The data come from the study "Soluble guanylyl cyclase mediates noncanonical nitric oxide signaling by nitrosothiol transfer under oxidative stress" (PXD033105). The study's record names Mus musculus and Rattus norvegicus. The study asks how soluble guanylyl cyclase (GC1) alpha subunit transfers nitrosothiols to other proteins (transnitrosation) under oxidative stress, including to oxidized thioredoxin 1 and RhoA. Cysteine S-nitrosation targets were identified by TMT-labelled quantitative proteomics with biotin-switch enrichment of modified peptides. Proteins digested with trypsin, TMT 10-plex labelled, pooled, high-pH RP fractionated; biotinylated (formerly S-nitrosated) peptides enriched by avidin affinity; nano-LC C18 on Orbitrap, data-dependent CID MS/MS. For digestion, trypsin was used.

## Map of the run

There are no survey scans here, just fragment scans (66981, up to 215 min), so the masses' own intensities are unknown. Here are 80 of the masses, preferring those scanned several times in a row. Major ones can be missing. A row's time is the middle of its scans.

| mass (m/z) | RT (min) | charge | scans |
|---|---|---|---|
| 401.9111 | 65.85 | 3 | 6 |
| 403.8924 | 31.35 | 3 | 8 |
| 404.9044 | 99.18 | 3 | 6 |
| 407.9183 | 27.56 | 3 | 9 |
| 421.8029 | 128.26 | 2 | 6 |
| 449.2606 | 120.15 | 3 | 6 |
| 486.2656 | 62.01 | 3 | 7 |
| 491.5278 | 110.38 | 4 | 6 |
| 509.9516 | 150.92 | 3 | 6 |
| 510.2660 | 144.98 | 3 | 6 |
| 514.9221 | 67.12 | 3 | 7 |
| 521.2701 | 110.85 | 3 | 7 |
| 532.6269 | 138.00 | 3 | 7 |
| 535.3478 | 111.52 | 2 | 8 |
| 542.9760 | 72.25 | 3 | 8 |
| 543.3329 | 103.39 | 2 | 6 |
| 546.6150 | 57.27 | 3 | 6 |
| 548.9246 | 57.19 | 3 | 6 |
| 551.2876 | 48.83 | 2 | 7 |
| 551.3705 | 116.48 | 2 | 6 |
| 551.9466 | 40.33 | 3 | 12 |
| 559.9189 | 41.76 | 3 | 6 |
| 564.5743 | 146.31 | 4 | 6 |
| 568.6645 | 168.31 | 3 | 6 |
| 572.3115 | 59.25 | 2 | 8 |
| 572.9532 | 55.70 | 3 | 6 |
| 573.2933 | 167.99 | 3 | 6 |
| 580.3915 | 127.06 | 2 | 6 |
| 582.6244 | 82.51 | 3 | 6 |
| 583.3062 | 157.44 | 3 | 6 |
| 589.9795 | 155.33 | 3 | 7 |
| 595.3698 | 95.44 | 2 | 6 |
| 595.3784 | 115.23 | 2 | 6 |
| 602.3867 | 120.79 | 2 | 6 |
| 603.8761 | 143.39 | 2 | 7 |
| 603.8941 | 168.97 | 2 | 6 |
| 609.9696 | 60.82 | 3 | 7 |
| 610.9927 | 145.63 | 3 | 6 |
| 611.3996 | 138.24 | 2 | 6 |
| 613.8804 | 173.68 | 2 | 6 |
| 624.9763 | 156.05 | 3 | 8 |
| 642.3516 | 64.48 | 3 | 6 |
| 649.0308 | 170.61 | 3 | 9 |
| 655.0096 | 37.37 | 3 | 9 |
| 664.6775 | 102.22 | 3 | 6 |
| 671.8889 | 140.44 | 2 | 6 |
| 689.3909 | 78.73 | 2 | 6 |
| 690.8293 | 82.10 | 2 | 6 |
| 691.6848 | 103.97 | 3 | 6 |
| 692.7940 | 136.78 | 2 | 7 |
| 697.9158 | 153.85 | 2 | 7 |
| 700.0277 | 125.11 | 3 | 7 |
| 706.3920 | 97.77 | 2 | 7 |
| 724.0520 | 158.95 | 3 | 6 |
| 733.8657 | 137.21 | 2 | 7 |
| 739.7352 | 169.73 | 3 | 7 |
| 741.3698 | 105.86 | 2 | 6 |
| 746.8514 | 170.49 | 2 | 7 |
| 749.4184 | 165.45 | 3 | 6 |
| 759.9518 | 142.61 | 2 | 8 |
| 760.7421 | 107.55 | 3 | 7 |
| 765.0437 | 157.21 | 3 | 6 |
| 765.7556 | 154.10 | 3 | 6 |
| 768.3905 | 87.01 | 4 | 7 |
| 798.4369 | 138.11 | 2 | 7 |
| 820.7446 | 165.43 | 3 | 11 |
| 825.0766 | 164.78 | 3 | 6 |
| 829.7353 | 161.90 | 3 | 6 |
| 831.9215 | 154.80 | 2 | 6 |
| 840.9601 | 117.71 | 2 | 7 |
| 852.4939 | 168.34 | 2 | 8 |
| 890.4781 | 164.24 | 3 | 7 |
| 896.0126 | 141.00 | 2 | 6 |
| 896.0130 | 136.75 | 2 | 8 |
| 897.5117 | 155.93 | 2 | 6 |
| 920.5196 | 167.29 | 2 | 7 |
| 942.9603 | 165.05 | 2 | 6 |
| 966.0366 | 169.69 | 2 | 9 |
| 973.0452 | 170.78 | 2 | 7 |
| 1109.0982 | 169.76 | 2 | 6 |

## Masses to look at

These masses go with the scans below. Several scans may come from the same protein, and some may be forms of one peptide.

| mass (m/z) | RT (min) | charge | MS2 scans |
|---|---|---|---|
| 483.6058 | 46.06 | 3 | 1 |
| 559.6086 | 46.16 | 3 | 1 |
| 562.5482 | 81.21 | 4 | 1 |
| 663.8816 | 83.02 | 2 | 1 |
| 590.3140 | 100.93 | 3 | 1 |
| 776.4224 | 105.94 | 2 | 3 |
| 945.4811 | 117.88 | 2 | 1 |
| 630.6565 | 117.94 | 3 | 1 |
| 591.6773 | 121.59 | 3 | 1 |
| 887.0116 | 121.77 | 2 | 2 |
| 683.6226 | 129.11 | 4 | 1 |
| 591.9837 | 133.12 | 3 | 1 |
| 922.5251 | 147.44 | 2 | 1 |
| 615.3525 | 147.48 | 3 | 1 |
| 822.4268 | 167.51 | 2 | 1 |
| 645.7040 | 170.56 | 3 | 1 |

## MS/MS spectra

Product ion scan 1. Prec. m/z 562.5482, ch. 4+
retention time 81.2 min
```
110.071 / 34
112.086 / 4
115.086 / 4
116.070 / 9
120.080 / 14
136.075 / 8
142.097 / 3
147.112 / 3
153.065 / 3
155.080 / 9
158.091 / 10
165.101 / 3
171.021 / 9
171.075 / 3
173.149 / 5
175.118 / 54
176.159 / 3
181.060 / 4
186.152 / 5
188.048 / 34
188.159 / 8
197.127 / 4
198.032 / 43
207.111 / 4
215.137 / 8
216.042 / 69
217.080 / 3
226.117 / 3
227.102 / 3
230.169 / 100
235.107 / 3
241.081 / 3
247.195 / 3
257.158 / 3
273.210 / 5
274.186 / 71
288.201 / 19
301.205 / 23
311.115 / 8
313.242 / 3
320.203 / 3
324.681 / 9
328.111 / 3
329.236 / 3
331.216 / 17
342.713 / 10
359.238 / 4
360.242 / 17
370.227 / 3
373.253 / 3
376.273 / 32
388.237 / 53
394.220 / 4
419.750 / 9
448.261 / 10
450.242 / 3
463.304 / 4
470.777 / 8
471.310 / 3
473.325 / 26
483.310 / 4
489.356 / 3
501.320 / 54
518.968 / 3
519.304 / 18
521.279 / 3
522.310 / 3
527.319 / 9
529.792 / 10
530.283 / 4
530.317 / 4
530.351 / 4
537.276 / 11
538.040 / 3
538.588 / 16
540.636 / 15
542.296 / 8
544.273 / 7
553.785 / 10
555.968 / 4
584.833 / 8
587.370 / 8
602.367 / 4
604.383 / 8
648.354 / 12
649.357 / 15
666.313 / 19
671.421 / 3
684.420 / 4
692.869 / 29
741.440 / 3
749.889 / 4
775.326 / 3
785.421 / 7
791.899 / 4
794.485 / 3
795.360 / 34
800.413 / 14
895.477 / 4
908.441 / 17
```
Ions assigned: 110.071 is imm H; 112.086 is imm R-NH3; 158.091 is y1-NH3+; 175.118 is y1+; 230.169 is tag ion; 257.158 is y2-NH3+; 273.210 is a1+; 274.186 is y2+; 301.205 is b1+; 360.242 is a2+; 370.227 is b2-H2O+; 388.237 is b2+; 470.777 is y6++; 473.325 is a3+; 483.310 is b3-H2O+; 501.320 is b3+; 527.319 is y7++; 584.833 is y8++; 648.354 is b4+; 649.357 is y9++; 692.869 is y10++; 749.889 is y11++; 791.899 is y12-NH3++; 800.413 is y12++
Match: (+229.16)-ASLM(+15.99)TNSEDIHK(+229.16)GDVR, very strong

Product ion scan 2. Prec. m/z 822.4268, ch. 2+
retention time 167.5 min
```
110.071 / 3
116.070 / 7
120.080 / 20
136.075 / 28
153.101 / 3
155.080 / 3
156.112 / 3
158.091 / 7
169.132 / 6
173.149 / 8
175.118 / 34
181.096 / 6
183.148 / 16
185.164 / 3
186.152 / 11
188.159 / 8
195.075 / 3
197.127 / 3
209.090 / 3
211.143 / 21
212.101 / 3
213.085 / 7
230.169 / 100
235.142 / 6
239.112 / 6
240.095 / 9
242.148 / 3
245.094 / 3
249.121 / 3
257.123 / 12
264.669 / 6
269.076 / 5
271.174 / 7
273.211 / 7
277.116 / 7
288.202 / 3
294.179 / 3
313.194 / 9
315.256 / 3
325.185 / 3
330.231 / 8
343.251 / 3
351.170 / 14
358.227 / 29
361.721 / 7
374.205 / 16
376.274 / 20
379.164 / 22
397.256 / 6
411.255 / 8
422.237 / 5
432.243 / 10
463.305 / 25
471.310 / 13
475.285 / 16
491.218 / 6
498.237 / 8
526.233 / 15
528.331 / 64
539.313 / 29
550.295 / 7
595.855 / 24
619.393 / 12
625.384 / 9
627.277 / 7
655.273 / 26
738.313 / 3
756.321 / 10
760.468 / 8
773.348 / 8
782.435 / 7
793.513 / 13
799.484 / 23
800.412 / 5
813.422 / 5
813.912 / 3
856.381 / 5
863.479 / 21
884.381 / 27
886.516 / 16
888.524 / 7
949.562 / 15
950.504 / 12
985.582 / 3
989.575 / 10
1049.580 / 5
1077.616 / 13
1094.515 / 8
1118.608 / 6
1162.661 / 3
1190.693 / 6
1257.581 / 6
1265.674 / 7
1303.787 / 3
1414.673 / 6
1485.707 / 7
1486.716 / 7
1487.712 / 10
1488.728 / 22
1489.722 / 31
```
Ions assigned: 120.080 is imm F; 136.075 is imm Y; 158.091 is y1-NH3+; 175.118 is y1+; 230.169 is tag ion; 271.174 is y2-NH3+; 288.202 is y2+; 351.170 is a1+; 374.205 is int(PLY); 379.164 is b1+; 498.237 is a2+; 526.233 is b2+; 627.277 is a3+; 655.273 is b3+; 738.313 is b4-H2O+; 756.321 is b4+; 760.468 is y6+; 813.422 is p-H2O++; 813.912 is p-NH3++; 856.381 is a5+; 884.381 is b5+; 888.524 is y7+; 989.575 is y8+; 1094.515 is b7+; 1118.608 is y9+; 1257.581 is b8+; 1265.674 is y10+
Match: (+229.16)-C(+45.99)FETQPLYVIR, very strong

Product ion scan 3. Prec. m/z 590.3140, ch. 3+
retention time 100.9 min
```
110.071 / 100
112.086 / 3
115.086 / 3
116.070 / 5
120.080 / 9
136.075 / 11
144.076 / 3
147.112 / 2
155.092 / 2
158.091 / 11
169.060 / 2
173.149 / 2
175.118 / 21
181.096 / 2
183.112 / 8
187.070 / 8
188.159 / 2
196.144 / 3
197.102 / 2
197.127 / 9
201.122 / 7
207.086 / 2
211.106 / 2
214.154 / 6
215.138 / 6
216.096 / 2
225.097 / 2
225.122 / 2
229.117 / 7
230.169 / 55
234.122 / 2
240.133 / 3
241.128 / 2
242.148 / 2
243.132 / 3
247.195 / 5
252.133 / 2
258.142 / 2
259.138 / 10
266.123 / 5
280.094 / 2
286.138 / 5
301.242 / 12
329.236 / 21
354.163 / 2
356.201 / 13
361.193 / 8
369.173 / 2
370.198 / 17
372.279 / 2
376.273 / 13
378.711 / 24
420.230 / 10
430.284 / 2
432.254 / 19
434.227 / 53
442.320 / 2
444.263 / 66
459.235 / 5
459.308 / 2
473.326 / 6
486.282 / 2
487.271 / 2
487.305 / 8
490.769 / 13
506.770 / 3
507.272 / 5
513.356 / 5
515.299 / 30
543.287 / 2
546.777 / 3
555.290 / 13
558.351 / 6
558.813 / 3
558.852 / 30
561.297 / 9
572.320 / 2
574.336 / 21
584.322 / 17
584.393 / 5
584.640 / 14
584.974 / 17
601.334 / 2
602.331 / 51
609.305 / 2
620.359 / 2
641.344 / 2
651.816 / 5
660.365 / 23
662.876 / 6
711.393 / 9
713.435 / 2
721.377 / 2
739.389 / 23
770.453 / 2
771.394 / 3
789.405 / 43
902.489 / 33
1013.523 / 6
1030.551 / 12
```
Ions assigned: 110.071 is imm H; 112.086 is imm R-NH3; 158.091 is y1-NH3+; 175.118 is y1+; 183.112 is int(VT-H2O); 187.070 is int(DA); 197.102 is int(SH-CO); 201.122 is int(VT); 207.086 is int(SH-H2O); 211.106 is int(EV-H2O); 214.154 is int(QI-CO); 215.138 is int(IE-CO); 225.097 is int(SH); 225.122 is int(IE-H2O); 229.117 is int(EV); 230.169 is tag ion; 240.133 is int(GVT-H2O); 242.148 is int(QI); 243.132 is int(IE); 258.142 is int(GVT); 259.138 is y2-NH3+; 266.123 is int(HQ); 286.138 is int(VEG); 301.242 is a1+; 329.236 is b1+; 361.193 is b5-H2O++; 370.198 is b5++; 432.254 is y4+; 434.227 is b6++; 444.263 is b2+; 487.305 is a3+; 490.769 is b7++; 506.770 is y9-H2O++; 515.299 is b3+; 543.287 is y5-H2O+; 546.777 is b8-NH3++; 555.290 is b8++; 561.297 is y5+; 574.336 is a4+; 584.640 is p-NH3+++; 584.974 is p-NH3+++ iso1; 602.331 is b4+; 660.365 is y6+; 711.393 is a5+; 721.377 is b5-H2O+; 739.389 is b5+; 771.394 is y7-H2O+; 789.405 is y7+; 902.489 is y8+; 1013.523 is y9-NH3+; 1030.551 is y9+
Match: (+229.16)-VDASHQIEVEGVTR, very strong

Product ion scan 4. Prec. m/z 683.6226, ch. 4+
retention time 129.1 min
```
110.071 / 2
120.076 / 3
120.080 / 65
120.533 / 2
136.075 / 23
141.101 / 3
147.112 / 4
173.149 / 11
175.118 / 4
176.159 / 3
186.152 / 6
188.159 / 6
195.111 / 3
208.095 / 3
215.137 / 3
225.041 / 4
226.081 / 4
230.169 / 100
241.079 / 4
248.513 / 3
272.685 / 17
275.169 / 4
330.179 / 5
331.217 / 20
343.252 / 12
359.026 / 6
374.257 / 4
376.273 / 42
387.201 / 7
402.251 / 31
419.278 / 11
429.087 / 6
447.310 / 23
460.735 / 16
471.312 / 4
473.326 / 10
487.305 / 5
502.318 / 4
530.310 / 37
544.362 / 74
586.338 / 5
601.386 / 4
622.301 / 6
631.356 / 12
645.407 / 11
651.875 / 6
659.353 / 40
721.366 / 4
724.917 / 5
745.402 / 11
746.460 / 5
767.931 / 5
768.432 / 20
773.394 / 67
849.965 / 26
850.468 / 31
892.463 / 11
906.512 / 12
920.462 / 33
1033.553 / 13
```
Ions assigned: 120.080 is imm F; 136.075 is imm Y; 230.169 is tag ion; 272.685 is y3++; 331.217 is b1+; 374.257 is a2+; 376.273 is y1+; 402.251 is b2+; 447.310 is y2+; 487.305 is int(K(+229.16)E); 502.318 is a3+; 530.310 is b3+; 544.362 is y3+; 631.356 is a4+; 645.407 is y4+; 659.353 is b4+; 724.917 is y9++; 745.402 is a5+; 746.460 is y5+; 768.432 is y10++; 773.394 is b5+; 849.965 is y11++; 850.468 is y11++ iso1; 892.463 is a6+; 906.512 is y12++; 920.462 is b6+; 1033.553 is b7+
Match: (+229.16)-TAQENFLYSDK(+229.16)ETTTPAK(+229.16), very strong

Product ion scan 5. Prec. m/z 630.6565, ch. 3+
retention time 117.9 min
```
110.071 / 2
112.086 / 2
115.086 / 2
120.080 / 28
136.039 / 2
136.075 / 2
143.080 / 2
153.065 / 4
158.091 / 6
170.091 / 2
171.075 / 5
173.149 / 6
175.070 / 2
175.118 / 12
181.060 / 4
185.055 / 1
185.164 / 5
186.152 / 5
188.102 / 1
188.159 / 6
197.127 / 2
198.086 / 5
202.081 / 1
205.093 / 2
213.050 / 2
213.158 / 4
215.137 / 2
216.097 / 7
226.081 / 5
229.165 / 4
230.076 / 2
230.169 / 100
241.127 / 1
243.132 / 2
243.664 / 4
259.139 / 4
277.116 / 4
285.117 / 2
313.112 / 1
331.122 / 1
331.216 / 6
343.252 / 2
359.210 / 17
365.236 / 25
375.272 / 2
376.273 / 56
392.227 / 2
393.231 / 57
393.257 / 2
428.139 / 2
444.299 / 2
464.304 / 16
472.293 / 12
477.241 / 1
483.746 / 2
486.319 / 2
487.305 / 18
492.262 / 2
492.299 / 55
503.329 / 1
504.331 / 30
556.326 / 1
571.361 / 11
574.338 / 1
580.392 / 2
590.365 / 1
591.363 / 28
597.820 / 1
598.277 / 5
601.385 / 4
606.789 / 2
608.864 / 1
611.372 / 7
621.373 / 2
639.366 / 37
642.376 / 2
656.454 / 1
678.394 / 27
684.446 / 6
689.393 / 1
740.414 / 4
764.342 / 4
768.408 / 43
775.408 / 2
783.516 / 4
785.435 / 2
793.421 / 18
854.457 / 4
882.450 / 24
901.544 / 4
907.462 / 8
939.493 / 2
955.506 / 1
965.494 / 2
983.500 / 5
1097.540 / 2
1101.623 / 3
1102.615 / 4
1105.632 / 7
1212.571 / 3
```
Ions assigned: 120.080 is imm F; 136.075 is imm Y; 175.070 is int(SS); 188.102 is int(NT-CO); 198.086 is int(NT-H2O); 202.081 is int(ND-CO); 216.097 is int(NT); 230.076 is int(ND); 230.169 is tag ion; 277.116 is int(FE); 313.112 is int(TND-H2O); 331.122 is int(TND); 365.236 is a1+; 376.273 is y1+; 393.231 is b1+; 464.304 is a2+; 486.319 is y2-H2O+; 487.305 is y2-NH3+; 492.299 is b2+; 504.331 is y2+; 574.338 is y3-NH3+; 591.363 is y3+; 611.372 is a3+; 639.366 is b3+; 678.394 is y4+; 740.414 is a4+; 768.408 is b4+; 775.408 is y5-H2O+; 793.421 is y5+; 854.457 is a5+; 882.450 is b5+; 907.462 is y6+; 955.506 is a6+; 965.494 is b6-H2O+; 983.500 is b6+; 1097.540 is b7+; 1212.571 is b8+
Match: (+229.16)-YVFENTNDSSQK(+229.16), very strong

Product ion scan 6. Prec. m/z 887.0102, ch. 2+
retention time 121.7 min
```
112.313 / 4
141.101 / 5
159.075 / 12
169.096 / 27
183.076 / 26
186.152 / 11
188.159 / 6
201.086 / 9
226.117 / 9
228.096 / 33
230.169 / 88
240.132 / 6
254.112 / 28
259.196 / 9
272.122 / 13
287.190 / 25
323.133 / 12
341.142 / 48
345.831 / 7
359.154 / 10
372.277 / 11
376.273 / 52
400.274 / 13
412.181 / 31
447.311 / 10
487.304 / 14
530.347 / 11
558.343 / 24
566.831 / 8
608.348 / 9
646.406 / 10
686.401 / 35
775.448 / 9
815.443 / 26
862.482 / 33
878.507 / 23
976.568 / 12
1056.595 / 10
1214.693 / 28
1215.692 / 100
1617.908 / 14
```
Ions assigned: 159.075 is int(SA); 230.169 is tag ion; 259.196 is a1+; 287.190 is b1+; 372.277 is a2+; 376.273 is y1+; 400.274 is b2+; 487.304 is b3+; 530.347 is a4+; 558.343 is b4+; 608.348 is y9++; 646.406 is y4+; 686.401 is b5+; 815.443 is b6+; 878.507 is p-NH3++; 1056.595 is b8+; 1215.692 is y9+
Match: (+229.16)-GISAQEIQAGNVK(+229.16), very strong

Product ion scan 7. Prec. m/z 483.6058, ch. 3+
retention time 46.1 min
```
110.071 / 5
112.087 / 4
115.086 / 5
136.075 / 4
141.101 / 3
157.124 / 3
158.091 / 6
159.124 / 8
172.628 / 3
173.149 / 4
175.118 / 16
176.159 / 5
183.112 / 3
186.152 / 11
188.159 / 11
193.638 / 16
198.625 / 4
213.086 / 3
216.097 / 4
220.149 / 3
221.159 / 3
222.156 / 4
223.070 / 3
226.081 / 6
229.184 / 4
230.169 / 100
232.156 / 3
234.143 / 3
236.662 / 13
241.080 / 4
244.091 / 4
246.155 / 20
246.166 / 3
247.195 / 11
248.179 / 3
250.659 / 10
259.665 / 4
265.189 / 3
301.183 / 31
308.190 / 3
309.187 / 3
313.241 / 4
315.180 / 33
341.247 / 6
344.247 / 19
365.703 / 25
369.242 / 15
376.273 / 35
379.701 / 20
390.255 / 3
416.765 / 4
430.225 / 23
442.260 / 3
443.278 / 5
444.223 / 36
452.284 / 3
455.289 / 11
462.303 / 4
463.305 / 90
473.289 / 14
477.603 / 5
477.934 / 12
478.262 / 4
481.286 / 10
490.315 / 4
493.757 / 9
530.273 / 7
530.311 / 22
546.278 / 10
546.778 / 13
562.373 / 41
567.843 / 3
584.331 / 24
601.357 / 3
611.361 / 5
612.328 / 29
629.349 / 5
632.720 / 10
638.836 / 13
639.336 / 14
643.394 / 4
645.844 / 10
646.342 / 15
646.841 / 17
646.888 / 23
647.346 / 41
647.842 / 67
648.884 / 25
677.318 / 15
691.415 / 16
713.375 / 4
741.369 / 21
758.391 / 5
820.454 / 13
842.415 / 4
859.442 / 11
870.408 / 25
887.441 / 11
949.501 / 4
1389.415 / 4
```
Ions assigned: 112.087 is imm R-NH3; 193.638 is b1++; 230.169 is tag ion; 232.156 is y2++; 250.659 is b2++; 315.180 is b3++; 376.273 is y1+; 379.701 is b4++; 444.223 is b5++; 463.305 is y2+; 477.603 is p-H2O+++; 477.934 is p-NH3+++; 493.757 is b6++; 562.373 is y3+; 601.357 is a3+; 612.328 is b3-NH3+; 629.349 is b3+; 691.415 is y4+; 741.369 is b4-NH3+; 758.391 is b4+; 820.454 is y5+; 859.442 is a5+; 870.408 is b5-NH3+; 887.441 is b5+; 949.501 is y6+
Match: (+229.16)-RNEEEVSK(+229.16), very strong

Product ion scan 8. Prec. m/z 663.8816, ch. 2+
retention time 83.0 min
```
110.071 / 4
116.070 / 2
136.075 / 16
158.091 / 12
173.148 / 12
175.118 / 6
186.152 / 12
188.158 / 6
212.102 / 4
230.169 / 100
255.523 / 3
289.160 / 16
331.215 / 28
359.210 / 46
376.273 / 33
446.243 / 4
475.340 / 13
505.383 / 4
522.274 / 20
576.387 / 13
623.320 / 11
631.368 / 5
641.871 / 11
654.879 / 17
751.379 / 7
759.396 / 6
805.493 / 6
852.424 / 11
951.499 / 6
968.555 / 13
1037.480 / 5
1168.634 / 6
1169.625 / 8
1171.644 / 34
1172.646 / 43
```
Ions assigned: 136.075 is imm Y; 230.169 is tag ion; 331.215 is a1+; 359.210 is b1+; 376.273 is y1+; 475.340 is y2+; 522.274 is b2+; 576.387 is y3+; 623.320 is b3+; 654.879 is p-H2O++; 751.379 is b4+; 805.493 is y5+; 852.424 is b5+; 951.499 is b6+; 968.555 is y6+
Match: (+229.16)-EYTQTVK(+229.16), very strong

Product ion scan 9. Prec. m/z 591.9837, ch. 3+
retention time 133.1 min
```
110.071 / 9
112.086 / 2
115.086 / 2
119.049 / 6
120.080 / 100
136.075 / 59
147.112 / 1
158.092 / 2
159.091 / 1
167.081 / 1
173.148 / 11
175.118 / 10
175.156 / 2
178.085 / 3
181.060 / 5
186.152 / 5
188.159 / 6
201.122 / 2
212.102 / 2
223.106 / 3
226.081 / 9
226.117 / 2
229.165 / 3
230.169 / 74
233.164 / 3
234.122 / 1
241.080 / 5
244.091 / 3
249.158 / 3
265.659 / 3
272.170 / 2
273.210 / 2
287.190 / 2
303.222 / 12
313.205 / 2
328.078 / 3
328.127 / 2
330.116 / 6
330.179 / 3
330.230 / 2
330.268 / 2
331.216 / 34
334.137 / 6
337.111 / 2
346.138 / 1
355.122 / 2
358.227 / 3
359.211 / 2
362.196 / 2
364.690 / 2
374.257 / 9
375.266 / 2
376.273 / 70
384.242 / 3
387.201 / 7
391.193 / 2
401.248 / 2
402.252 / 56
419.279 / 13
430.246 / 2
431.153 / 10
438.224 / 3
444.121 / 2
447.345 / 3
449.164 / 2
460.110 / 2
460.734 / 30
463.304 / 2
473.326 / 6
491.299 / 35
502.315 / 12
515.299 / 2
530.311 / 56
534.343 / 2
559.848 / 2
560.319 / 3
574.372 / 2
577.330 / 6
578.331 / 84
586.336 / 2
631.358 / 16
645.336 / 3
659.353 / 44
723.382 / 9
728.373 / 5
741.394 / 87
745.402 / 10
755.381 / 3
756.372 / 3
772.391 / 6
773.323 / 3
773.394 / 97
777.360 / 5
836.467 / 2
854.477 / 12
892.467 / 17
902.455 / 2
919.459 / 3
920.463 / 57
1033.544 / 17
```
Compared with scan 4, the neutral mass is about 957.53 Da lighter. Recurring here: scan 4's b1+, b2+, b3+, b4+, b5+, b6+, b7+ and y1+.
Ions assigned: 120.080 is imm F; 136.075 is imm Y; 226.081 is int(EN-H2O); 230.169 is tag ion; 244.091 is int(EN); 303.222 is a1+; 331.216 is b1+; 362.196 is y4-H2O++; 374.257 is a2+; 376.273 is y1+; 384.242 is b2-H2O+; 402.252 is b2+; 491.299 is y2+; 502.315 is a3+; 530.311 is b3+; 560.319 is y3-H2O+; 578.331 is y3+; 631.358 is a4+; 659.353 is b4+; 723.382 is y4-H2O+; 741.394 is y4+; 745.402 is a5+; 755.381 is b5-H2O+; 756.372 is b5-NH3+; 773.394 is b5+; 836.467 is y5-H2O+; 854.477 is y5+; 892.467 is a6+; 902.455 is b6-H2O+; 920.463 is b6+; 1033.544 is b7+
Match: (+229.16)-TAQENFLYSDK(+229.16), very strong

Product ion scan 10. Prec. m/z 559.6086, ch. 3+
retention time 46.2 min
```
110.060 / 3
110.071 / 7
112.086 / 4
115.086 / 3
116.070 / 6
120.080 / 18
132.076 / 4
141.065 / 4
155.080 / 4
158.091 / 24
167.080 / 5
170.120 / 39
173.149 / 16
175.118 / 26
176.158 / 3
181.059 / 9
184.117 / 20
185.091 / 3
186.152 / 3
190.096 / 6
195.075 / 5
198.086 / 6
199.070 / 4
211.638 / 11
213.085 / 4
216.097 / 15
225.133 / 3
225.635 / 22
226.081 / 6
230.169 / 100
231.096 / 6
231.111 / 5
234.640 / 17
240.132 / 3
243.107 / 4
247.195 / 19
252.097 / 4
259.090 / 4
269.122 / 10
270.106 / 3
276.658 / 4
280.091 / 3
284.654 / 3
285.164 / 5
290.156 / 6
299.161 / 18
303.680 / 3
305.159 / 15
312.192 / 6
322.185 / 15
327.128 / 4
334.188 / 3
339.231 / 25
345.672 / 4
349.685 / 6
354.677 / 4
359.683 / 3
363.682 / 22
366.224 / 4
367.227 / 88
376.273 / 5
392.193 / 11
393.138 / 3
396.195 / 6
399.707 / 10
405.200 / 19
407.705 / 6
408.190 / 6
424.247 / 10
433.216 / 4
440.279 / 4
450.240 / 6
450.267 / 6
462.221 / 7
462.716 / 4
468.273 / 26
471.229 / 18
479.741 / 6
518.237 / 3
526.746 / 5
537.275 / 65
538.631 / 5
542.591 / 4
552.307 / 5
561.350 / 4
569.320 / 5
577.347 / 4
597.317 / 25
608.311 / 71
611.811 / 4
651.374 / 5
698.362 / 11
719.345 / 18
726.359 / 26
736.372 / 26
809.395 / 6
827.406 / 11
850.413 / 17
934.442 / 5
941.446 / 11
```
Ions assigned: 110.071 is imm H; 112.086 is imm R-NH3; 120.080 is imm F; 158.091 is y1-NH3+; 175.118 is y1+; 184.117 is b1++; 198.086 is int(TN-H2O); 213.085 is int(TE-H2O); 216.097 is int(TN); 225.635 is b2-H2O++; 230.169 is tag ion; 231.096 is int(TE); 234.640 is b2++; 243.107 is int(NQ); 259.090 is int(EE); 290.156 is b3-H2O++; 299.161 is b3++; 305.159 is y2-NH3+; 322.185 is y2+; 339.231 is a1+; 354.677 is b4-H2O++; 359.683 is y6-H2O++; 363.682 is b4++; 367.227 is b1+; 405.200 is b5-H2O++; 433.216 is y3-NH3+; 440.279 is a2+; 450.240 is y3+; 450.267 is b2-H2O+; 462.221 is b6-H2O++; 462.716 is b6-NH3++; 468.273 is b2+; 471.229 is b6++; 526.746 is b7-NH3++; 537.275 is y4+; 569.320 is a3+; 597.317 is b3+; 608.311 is y5+; 698.362 is a4+; 719.345 is y6-NH3+; 726.359 is b4+; 736.372 is y6+; 809.395 is b5-H2O+; 827.406 is b5+; 850.413 is y7+; 941.446 is b6+
Match: (+229.16)-HTEETNQASQFR, very strong

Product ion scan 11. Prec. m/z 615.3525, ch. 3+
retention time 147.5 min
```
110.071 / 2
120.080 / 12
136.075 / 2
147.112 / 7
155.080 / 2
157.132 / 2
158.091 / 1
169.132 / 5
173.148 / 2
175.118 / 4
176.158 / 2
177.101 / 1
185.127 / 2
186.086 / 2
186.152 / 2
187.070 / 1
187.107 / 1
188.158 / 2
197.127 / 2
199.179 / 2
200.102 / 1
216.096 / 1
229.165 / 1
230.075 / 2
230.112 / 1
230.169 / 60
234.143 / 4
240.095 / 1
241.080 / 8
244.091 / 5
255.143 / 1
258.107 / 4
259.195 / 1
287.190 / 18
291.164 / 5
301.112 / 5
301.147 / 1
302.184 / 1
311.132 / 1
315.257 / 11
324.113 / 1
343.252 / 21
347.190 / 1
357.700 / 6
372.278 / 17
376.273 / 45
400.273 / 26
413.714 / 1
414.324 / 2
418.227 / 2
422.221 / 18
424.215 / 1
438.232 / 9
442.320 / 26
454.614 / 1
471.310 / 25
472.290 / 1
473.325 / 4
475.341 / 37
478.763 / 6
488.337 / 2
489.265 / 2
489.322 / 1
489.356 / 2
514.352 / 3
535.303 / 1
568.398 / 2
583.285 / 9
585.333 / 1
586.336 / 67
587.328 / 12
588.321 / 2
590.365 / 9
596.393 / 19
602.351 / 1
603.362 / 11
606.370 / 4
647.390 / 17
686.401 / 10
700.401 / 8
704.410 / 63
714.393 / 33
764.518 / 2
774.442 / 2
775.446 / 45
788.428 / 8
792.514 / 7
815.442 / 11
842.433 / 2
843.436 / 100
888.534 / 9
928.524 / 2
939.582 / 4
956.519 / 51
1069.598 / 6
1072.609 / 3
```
Ions assigned: 157.132 is int(IA-CO); 185.127 is int(IA); 186.086 is int(AGG); 187.070 is int(AD); 216.096 is int(DQ-CO); 230.075 is int(GGD); 230.112 is int(QE-CO); 230.169 is tag ion; 240.095 is int(QE-H2O); 244.091 is int(DQ); 258.107 is int(QE); 259.195 is a1+; 287.190 is b1+; 301.112 is int(AGGD); 372.278 is a2+; 376.273 is y1+; 400.273 is b2+; 471.310 is b3+; 475.341 is y2+; 586.336 is b4+; 590.365 is y3+; 647.390 is y4+; 686.401 is y5-H2O+; 704.410 is y5+; 714.393 is b5+; 775.446 is y6+; 815.442 is a6+; 843.436 is b6+; 888.534 is y7+; 928.524 is a7+; 956.519 is b7+; 1069.598 is b8+
Match: (+229.16)-GIADQELIAGGDVK(+229.16), very strong

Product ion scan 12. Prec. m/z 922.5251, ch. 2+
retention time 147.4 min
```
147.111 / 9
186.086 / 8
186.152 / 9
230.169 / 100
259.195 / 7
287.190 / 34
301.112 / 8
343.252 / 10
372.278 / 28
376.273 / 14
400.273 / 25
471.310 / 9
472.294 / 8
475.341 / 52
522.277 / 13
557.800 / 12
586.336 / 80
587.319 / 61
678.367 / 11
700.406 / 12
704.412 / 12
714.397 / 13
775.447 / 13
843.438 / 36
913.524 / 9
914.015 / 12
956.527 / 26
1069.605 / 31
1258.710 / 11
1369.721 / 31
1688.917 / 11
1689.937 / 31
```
Same neutral mass as scan 11, at another charge and at about the same time. Recurring here: that scan's b5+, b6+, b7+, b8+, y1+, y2+, y5+ and y6+.
Ions assigned: 186.086 is int(AGG); 230.169 is tag ion; 259.195 is a1+; 287.190 is b1+; 301.112 is int(AGGD); 372.278 is a2+; 376.273 is y1+; 400.273 is b2+; 471.310 is b3+; 475.341 is y2+; 586.336 is b4+; 678.367 is y11-H2O++; 704.412 is y5+; 714.397 is b5+; 775.447 is y6+; 843.438 is b6+; 913.524 is p-H2O++; 914.015 is p-NH3++; 956.527 is b7+; 1069.605 is b8+; 1258.710 is y10+; 1369.721 is b12+
Match: (+229.16)-GIADQELIAGGDVK(+229.16), very strong

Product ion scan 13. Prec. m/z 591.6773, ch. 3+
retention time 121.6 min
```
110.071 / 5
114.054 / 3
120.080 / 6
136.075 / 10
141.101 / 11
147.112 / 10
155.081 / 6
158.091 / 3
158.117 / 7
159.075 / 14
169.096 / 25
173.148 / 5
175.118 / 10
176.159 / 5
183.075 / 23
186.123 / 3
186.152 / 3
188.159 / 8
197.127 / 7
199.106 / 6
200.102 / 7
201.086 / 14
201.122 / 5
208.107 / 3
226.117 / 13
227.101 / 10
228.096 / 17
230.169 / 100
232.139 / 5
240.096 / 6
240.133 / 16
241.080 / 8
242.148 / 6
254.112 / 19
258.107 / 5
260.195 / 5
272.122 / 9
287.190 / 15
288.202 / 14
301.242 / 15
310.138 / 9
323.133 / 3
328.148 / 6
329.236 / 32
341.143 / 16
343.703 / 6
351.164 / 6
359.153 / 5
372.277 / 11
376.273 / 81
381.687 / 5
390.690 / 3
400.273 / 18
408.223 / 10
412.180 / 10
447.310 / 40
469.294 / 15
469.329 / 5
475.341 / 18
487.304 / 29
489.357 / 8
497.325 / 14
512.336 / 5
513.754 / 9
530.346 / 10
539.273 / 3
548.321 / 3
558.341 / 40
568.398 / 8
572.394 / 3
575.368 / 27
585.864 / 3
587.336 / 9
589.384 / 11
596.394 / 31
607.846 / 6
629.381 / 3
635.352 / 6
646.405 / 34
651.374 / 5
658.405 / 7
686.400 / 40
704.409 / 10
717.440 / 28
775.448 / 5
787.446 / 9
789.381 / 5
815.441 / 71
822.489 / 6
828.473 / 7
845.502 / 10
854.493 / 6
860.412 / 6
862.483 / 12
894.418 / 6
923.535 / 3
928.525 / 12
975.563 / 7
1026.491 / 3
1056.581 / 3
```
Same neutral mass as scan 6, in a different charge state and at about the same time. Recurring here: that scan's b2+, b3+, b4+, b5+, b6+, b8+, y1+ and y4+.
Ions assigned: 230.169 is tag ion; 287.190 is b1+; 372.277 is a2+; 376.273 is y1+; 400.273 is b2+; 469.294 is b3-H2O+; 475.341 is y2+; 487.304 is b3+; 530.346 is a4+; 558.341 is b4+; 589.384 is y3+; 629.381 is y4-NH3+; 635.352 is y10-NH3++; 646.405 is y4+; 658.405 is a5+; 686.400 is b5+; 717.440 is y5+; 787.446 is a6+; 815.441 is b6+; 828.473 is y6-NH3+; 845.502 is y6+; 928.525 is b7+; 1056.581 is b8+
Match: (+229.16)-GISAQEIQAGNVK(+229.16), very strong

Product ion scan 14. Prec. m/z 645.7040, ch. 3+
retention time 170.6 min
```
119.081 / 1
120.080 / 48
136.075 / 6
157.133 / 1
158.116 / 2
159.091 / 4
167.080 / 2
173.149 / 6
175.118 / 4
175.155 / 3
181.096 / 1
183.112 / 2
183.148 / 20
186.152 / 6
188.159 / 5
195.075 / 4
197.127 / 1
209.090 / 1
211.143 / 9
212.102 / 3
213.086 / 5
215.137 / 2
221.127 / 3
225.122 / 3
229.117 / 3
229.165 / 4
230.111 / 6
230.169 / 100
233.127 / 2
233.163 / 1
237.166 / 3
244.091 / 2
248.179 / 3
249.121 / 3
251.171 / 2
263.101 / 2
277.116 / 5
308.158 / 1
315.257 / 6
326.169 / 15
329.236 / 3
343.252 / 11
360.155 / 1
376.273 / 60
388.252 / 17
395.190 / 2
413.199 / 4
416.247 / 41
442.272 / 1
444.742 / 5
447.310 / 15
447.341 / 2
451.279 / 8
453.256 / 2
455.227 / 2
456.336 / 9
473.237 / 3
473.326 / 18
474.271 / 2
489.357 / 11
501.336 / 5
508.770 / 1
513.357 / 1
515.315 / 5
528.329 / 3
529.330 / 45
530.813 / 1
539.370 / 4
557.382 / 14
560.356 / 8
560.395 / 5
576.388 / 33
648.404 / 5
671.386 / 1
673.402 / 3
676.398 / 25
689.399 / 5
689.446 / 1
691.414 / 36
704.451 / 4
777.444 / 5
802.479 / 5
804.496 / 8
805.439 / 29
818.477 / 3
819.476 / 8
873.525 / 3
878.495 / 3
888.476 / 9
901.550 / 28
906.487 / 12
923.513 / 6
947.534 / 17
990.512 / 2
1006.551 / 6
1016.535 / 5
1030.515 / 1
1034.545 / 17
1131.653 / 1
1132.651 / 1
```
Ions assigned: 120.080 is imm F; 159.091 is imm W; 183.148 is int(PL-CO); 211.143 is int(PL); 212.102 is int(TQ-H2O); 229.117 is int(LD); 230.111 is int(TQ); 230.169 is tag ion; 249.121 is int(FE-CO); 277.116 is int(FE); 326.169 is int(PLD); 376.273 is y1+; 388.252 is a1+; 413.199 is int(PLDS); 416.247 is b1+; 442.272 is y6-H2O++; 451.279 is y6++; 489.357 is y2+; 501.336 is a2+; 529.330 is b2+; 576.388 is y3+; 648.404 is a3+; 673.402 is y4-H2O+; 676.398 is b3+; 691.414 is y4+; 777.444 is a4+; 804.496 is y5+; 805.439 is b4+; 878.495 is a5+; 888.476 is b5-H2O+; 901.550 is y6+; 906.487 is b5+; 1006.551 is a6+; 1016.535 is b6-H2O+; 1034.545 is b6+
Match: (+229.16)-WLFETQPLDSIK(+229.16), very strong

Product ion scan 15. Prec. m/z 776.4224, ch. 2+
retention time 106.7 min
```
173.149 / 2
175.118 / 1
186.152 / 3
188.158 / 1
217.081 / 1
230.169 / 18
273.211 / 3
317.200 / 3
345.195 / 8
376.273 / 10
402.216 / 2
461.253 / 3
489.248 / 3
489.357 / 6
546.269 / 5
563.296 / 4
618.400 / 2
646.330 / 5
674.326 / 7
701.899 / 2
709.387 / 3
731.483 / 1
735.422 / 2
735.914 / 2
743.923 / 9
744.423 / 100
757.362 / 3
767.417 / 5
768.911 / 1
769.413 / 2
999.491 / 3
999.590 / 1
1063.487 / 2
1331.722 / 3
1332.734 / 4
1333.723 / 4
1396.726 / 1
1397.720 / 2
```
Ions assigned: 230.169 is tag ion; 317.200 is a1+; 345.195 is b1+; 376.273 is y1+; 402.216 is b2+; 461.253 is a3+; 489.248 is b3+; 489.357 is y2+; 546.269 is b4+; 618.400 is y3+; 646.330 is a5+; 674.326 is b5+; 731.483 is y4+; 744.423 is p-CH4SO++; 757.362 is b6-CH4SO+; 767.417 is p-H2O++; 999.491 is b8-CH4SO+; 1063.487 is b8+
Match: (+229.16)-DGSGQM(+15.99)LEIK(+229.16), very strong

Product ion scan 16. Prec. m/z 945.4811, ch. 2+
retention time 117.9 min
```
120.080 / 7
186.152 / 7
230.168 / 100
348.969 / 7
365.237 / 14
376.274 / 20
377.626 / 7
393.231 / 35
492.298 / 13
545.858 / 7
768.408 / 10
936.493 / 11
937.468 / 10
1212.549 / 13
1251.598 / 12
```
The same neutral mass as scan 5, at another charge and at about the same time. Recurring here: that scan's b1+, b2+, b4+ and y1+.
Ions assigned: 120.080 is imm F; 230.168 is tag ion; 365.237 is a1+; 376.274 is y1+; 393.231 is b1+; 492.298 is b2+; 768.408 is b4+; 1251.598 is y9+
Match: (+229.16)-YVFENTNDSSQK(+229.16), very strong

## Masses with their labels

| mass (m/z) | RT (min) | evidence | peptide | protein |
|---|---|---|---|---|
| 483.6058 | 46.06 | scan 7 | (+229.16)-RNEEEVSK(+229.16) | Xirp2 |
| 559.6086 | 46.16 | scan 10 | (+229.16)-HTEETNQASQFR | Xirp2 |
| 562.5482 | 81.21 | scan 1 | (+229.16)-ASLM(+15.99)TNSEDIHK(+229.16)GDVR | Xirp2 |
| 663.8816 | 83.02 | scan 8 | (+229.16)-EYTQTVK(+229.16) | Xirp2 |
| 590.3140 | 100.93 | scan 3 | (+229.16)-VDASHQIEVEGVTR | Xirp2 |
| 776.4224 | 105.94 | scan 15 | (+229.16)-DGSGQM(+15.99)LEIK(+229.16) | Xirp2 |
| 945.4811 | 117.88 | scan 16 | (+229.16)-YVFENTNDSSQK(+229.16) | Xirp2 |
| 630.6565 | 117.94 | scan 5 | (+229.16)-YVFENTNDSSQK(+229.16) | Xirp2 |
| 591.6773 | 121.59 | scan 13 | (+229.16)-GISAQEIQAGNVK(+229.16) | Xirp2 |
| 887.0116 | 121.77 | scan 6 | (+229.16)-GISAQEIQAGNVK(+229.16) | Xirp2 |
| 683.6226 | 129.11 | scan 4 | (+229.16)-TAQENFLYSDK(+229.16)ETTTPAK(+229.16) | Xirp2 |
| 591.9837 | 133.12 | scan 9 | (+229.16)-TAQENFLYSDK(+229.16) | Xirp2 |
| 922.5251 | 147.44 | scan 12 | (+229.16)-GIADQELIAGGDVK(+229.16) | Xirp2 |
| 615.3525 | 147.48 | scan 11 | (+229.16)-GIADQELIAGGDVK(+229.16) | Xirp2 |
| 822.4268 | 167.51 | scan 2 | (+229.16)-C(+45.99)FETQPLYVIR | Xirp2 |
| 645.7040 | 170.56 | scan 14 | (+229.16)-WLFETQPLDSIK(+229.16) | Xirp2 |

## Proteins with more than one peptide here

- Scans 1, 2, 3, 4, 5, 6, 7, 8, 9, 10, 11, 12, 13, 14, 15 and 16: 13 peptides of Xin actin-binding repeat-containing protein 2 (Xirp2, Q71LX6, Rattus norvegicus). These scans cover residues 76-83, 101-112, 143-160, 313-324, 371-384, 504-524, 700-706, 730-743, 811-823, 827-838 and 880-895 of its 3302 residues.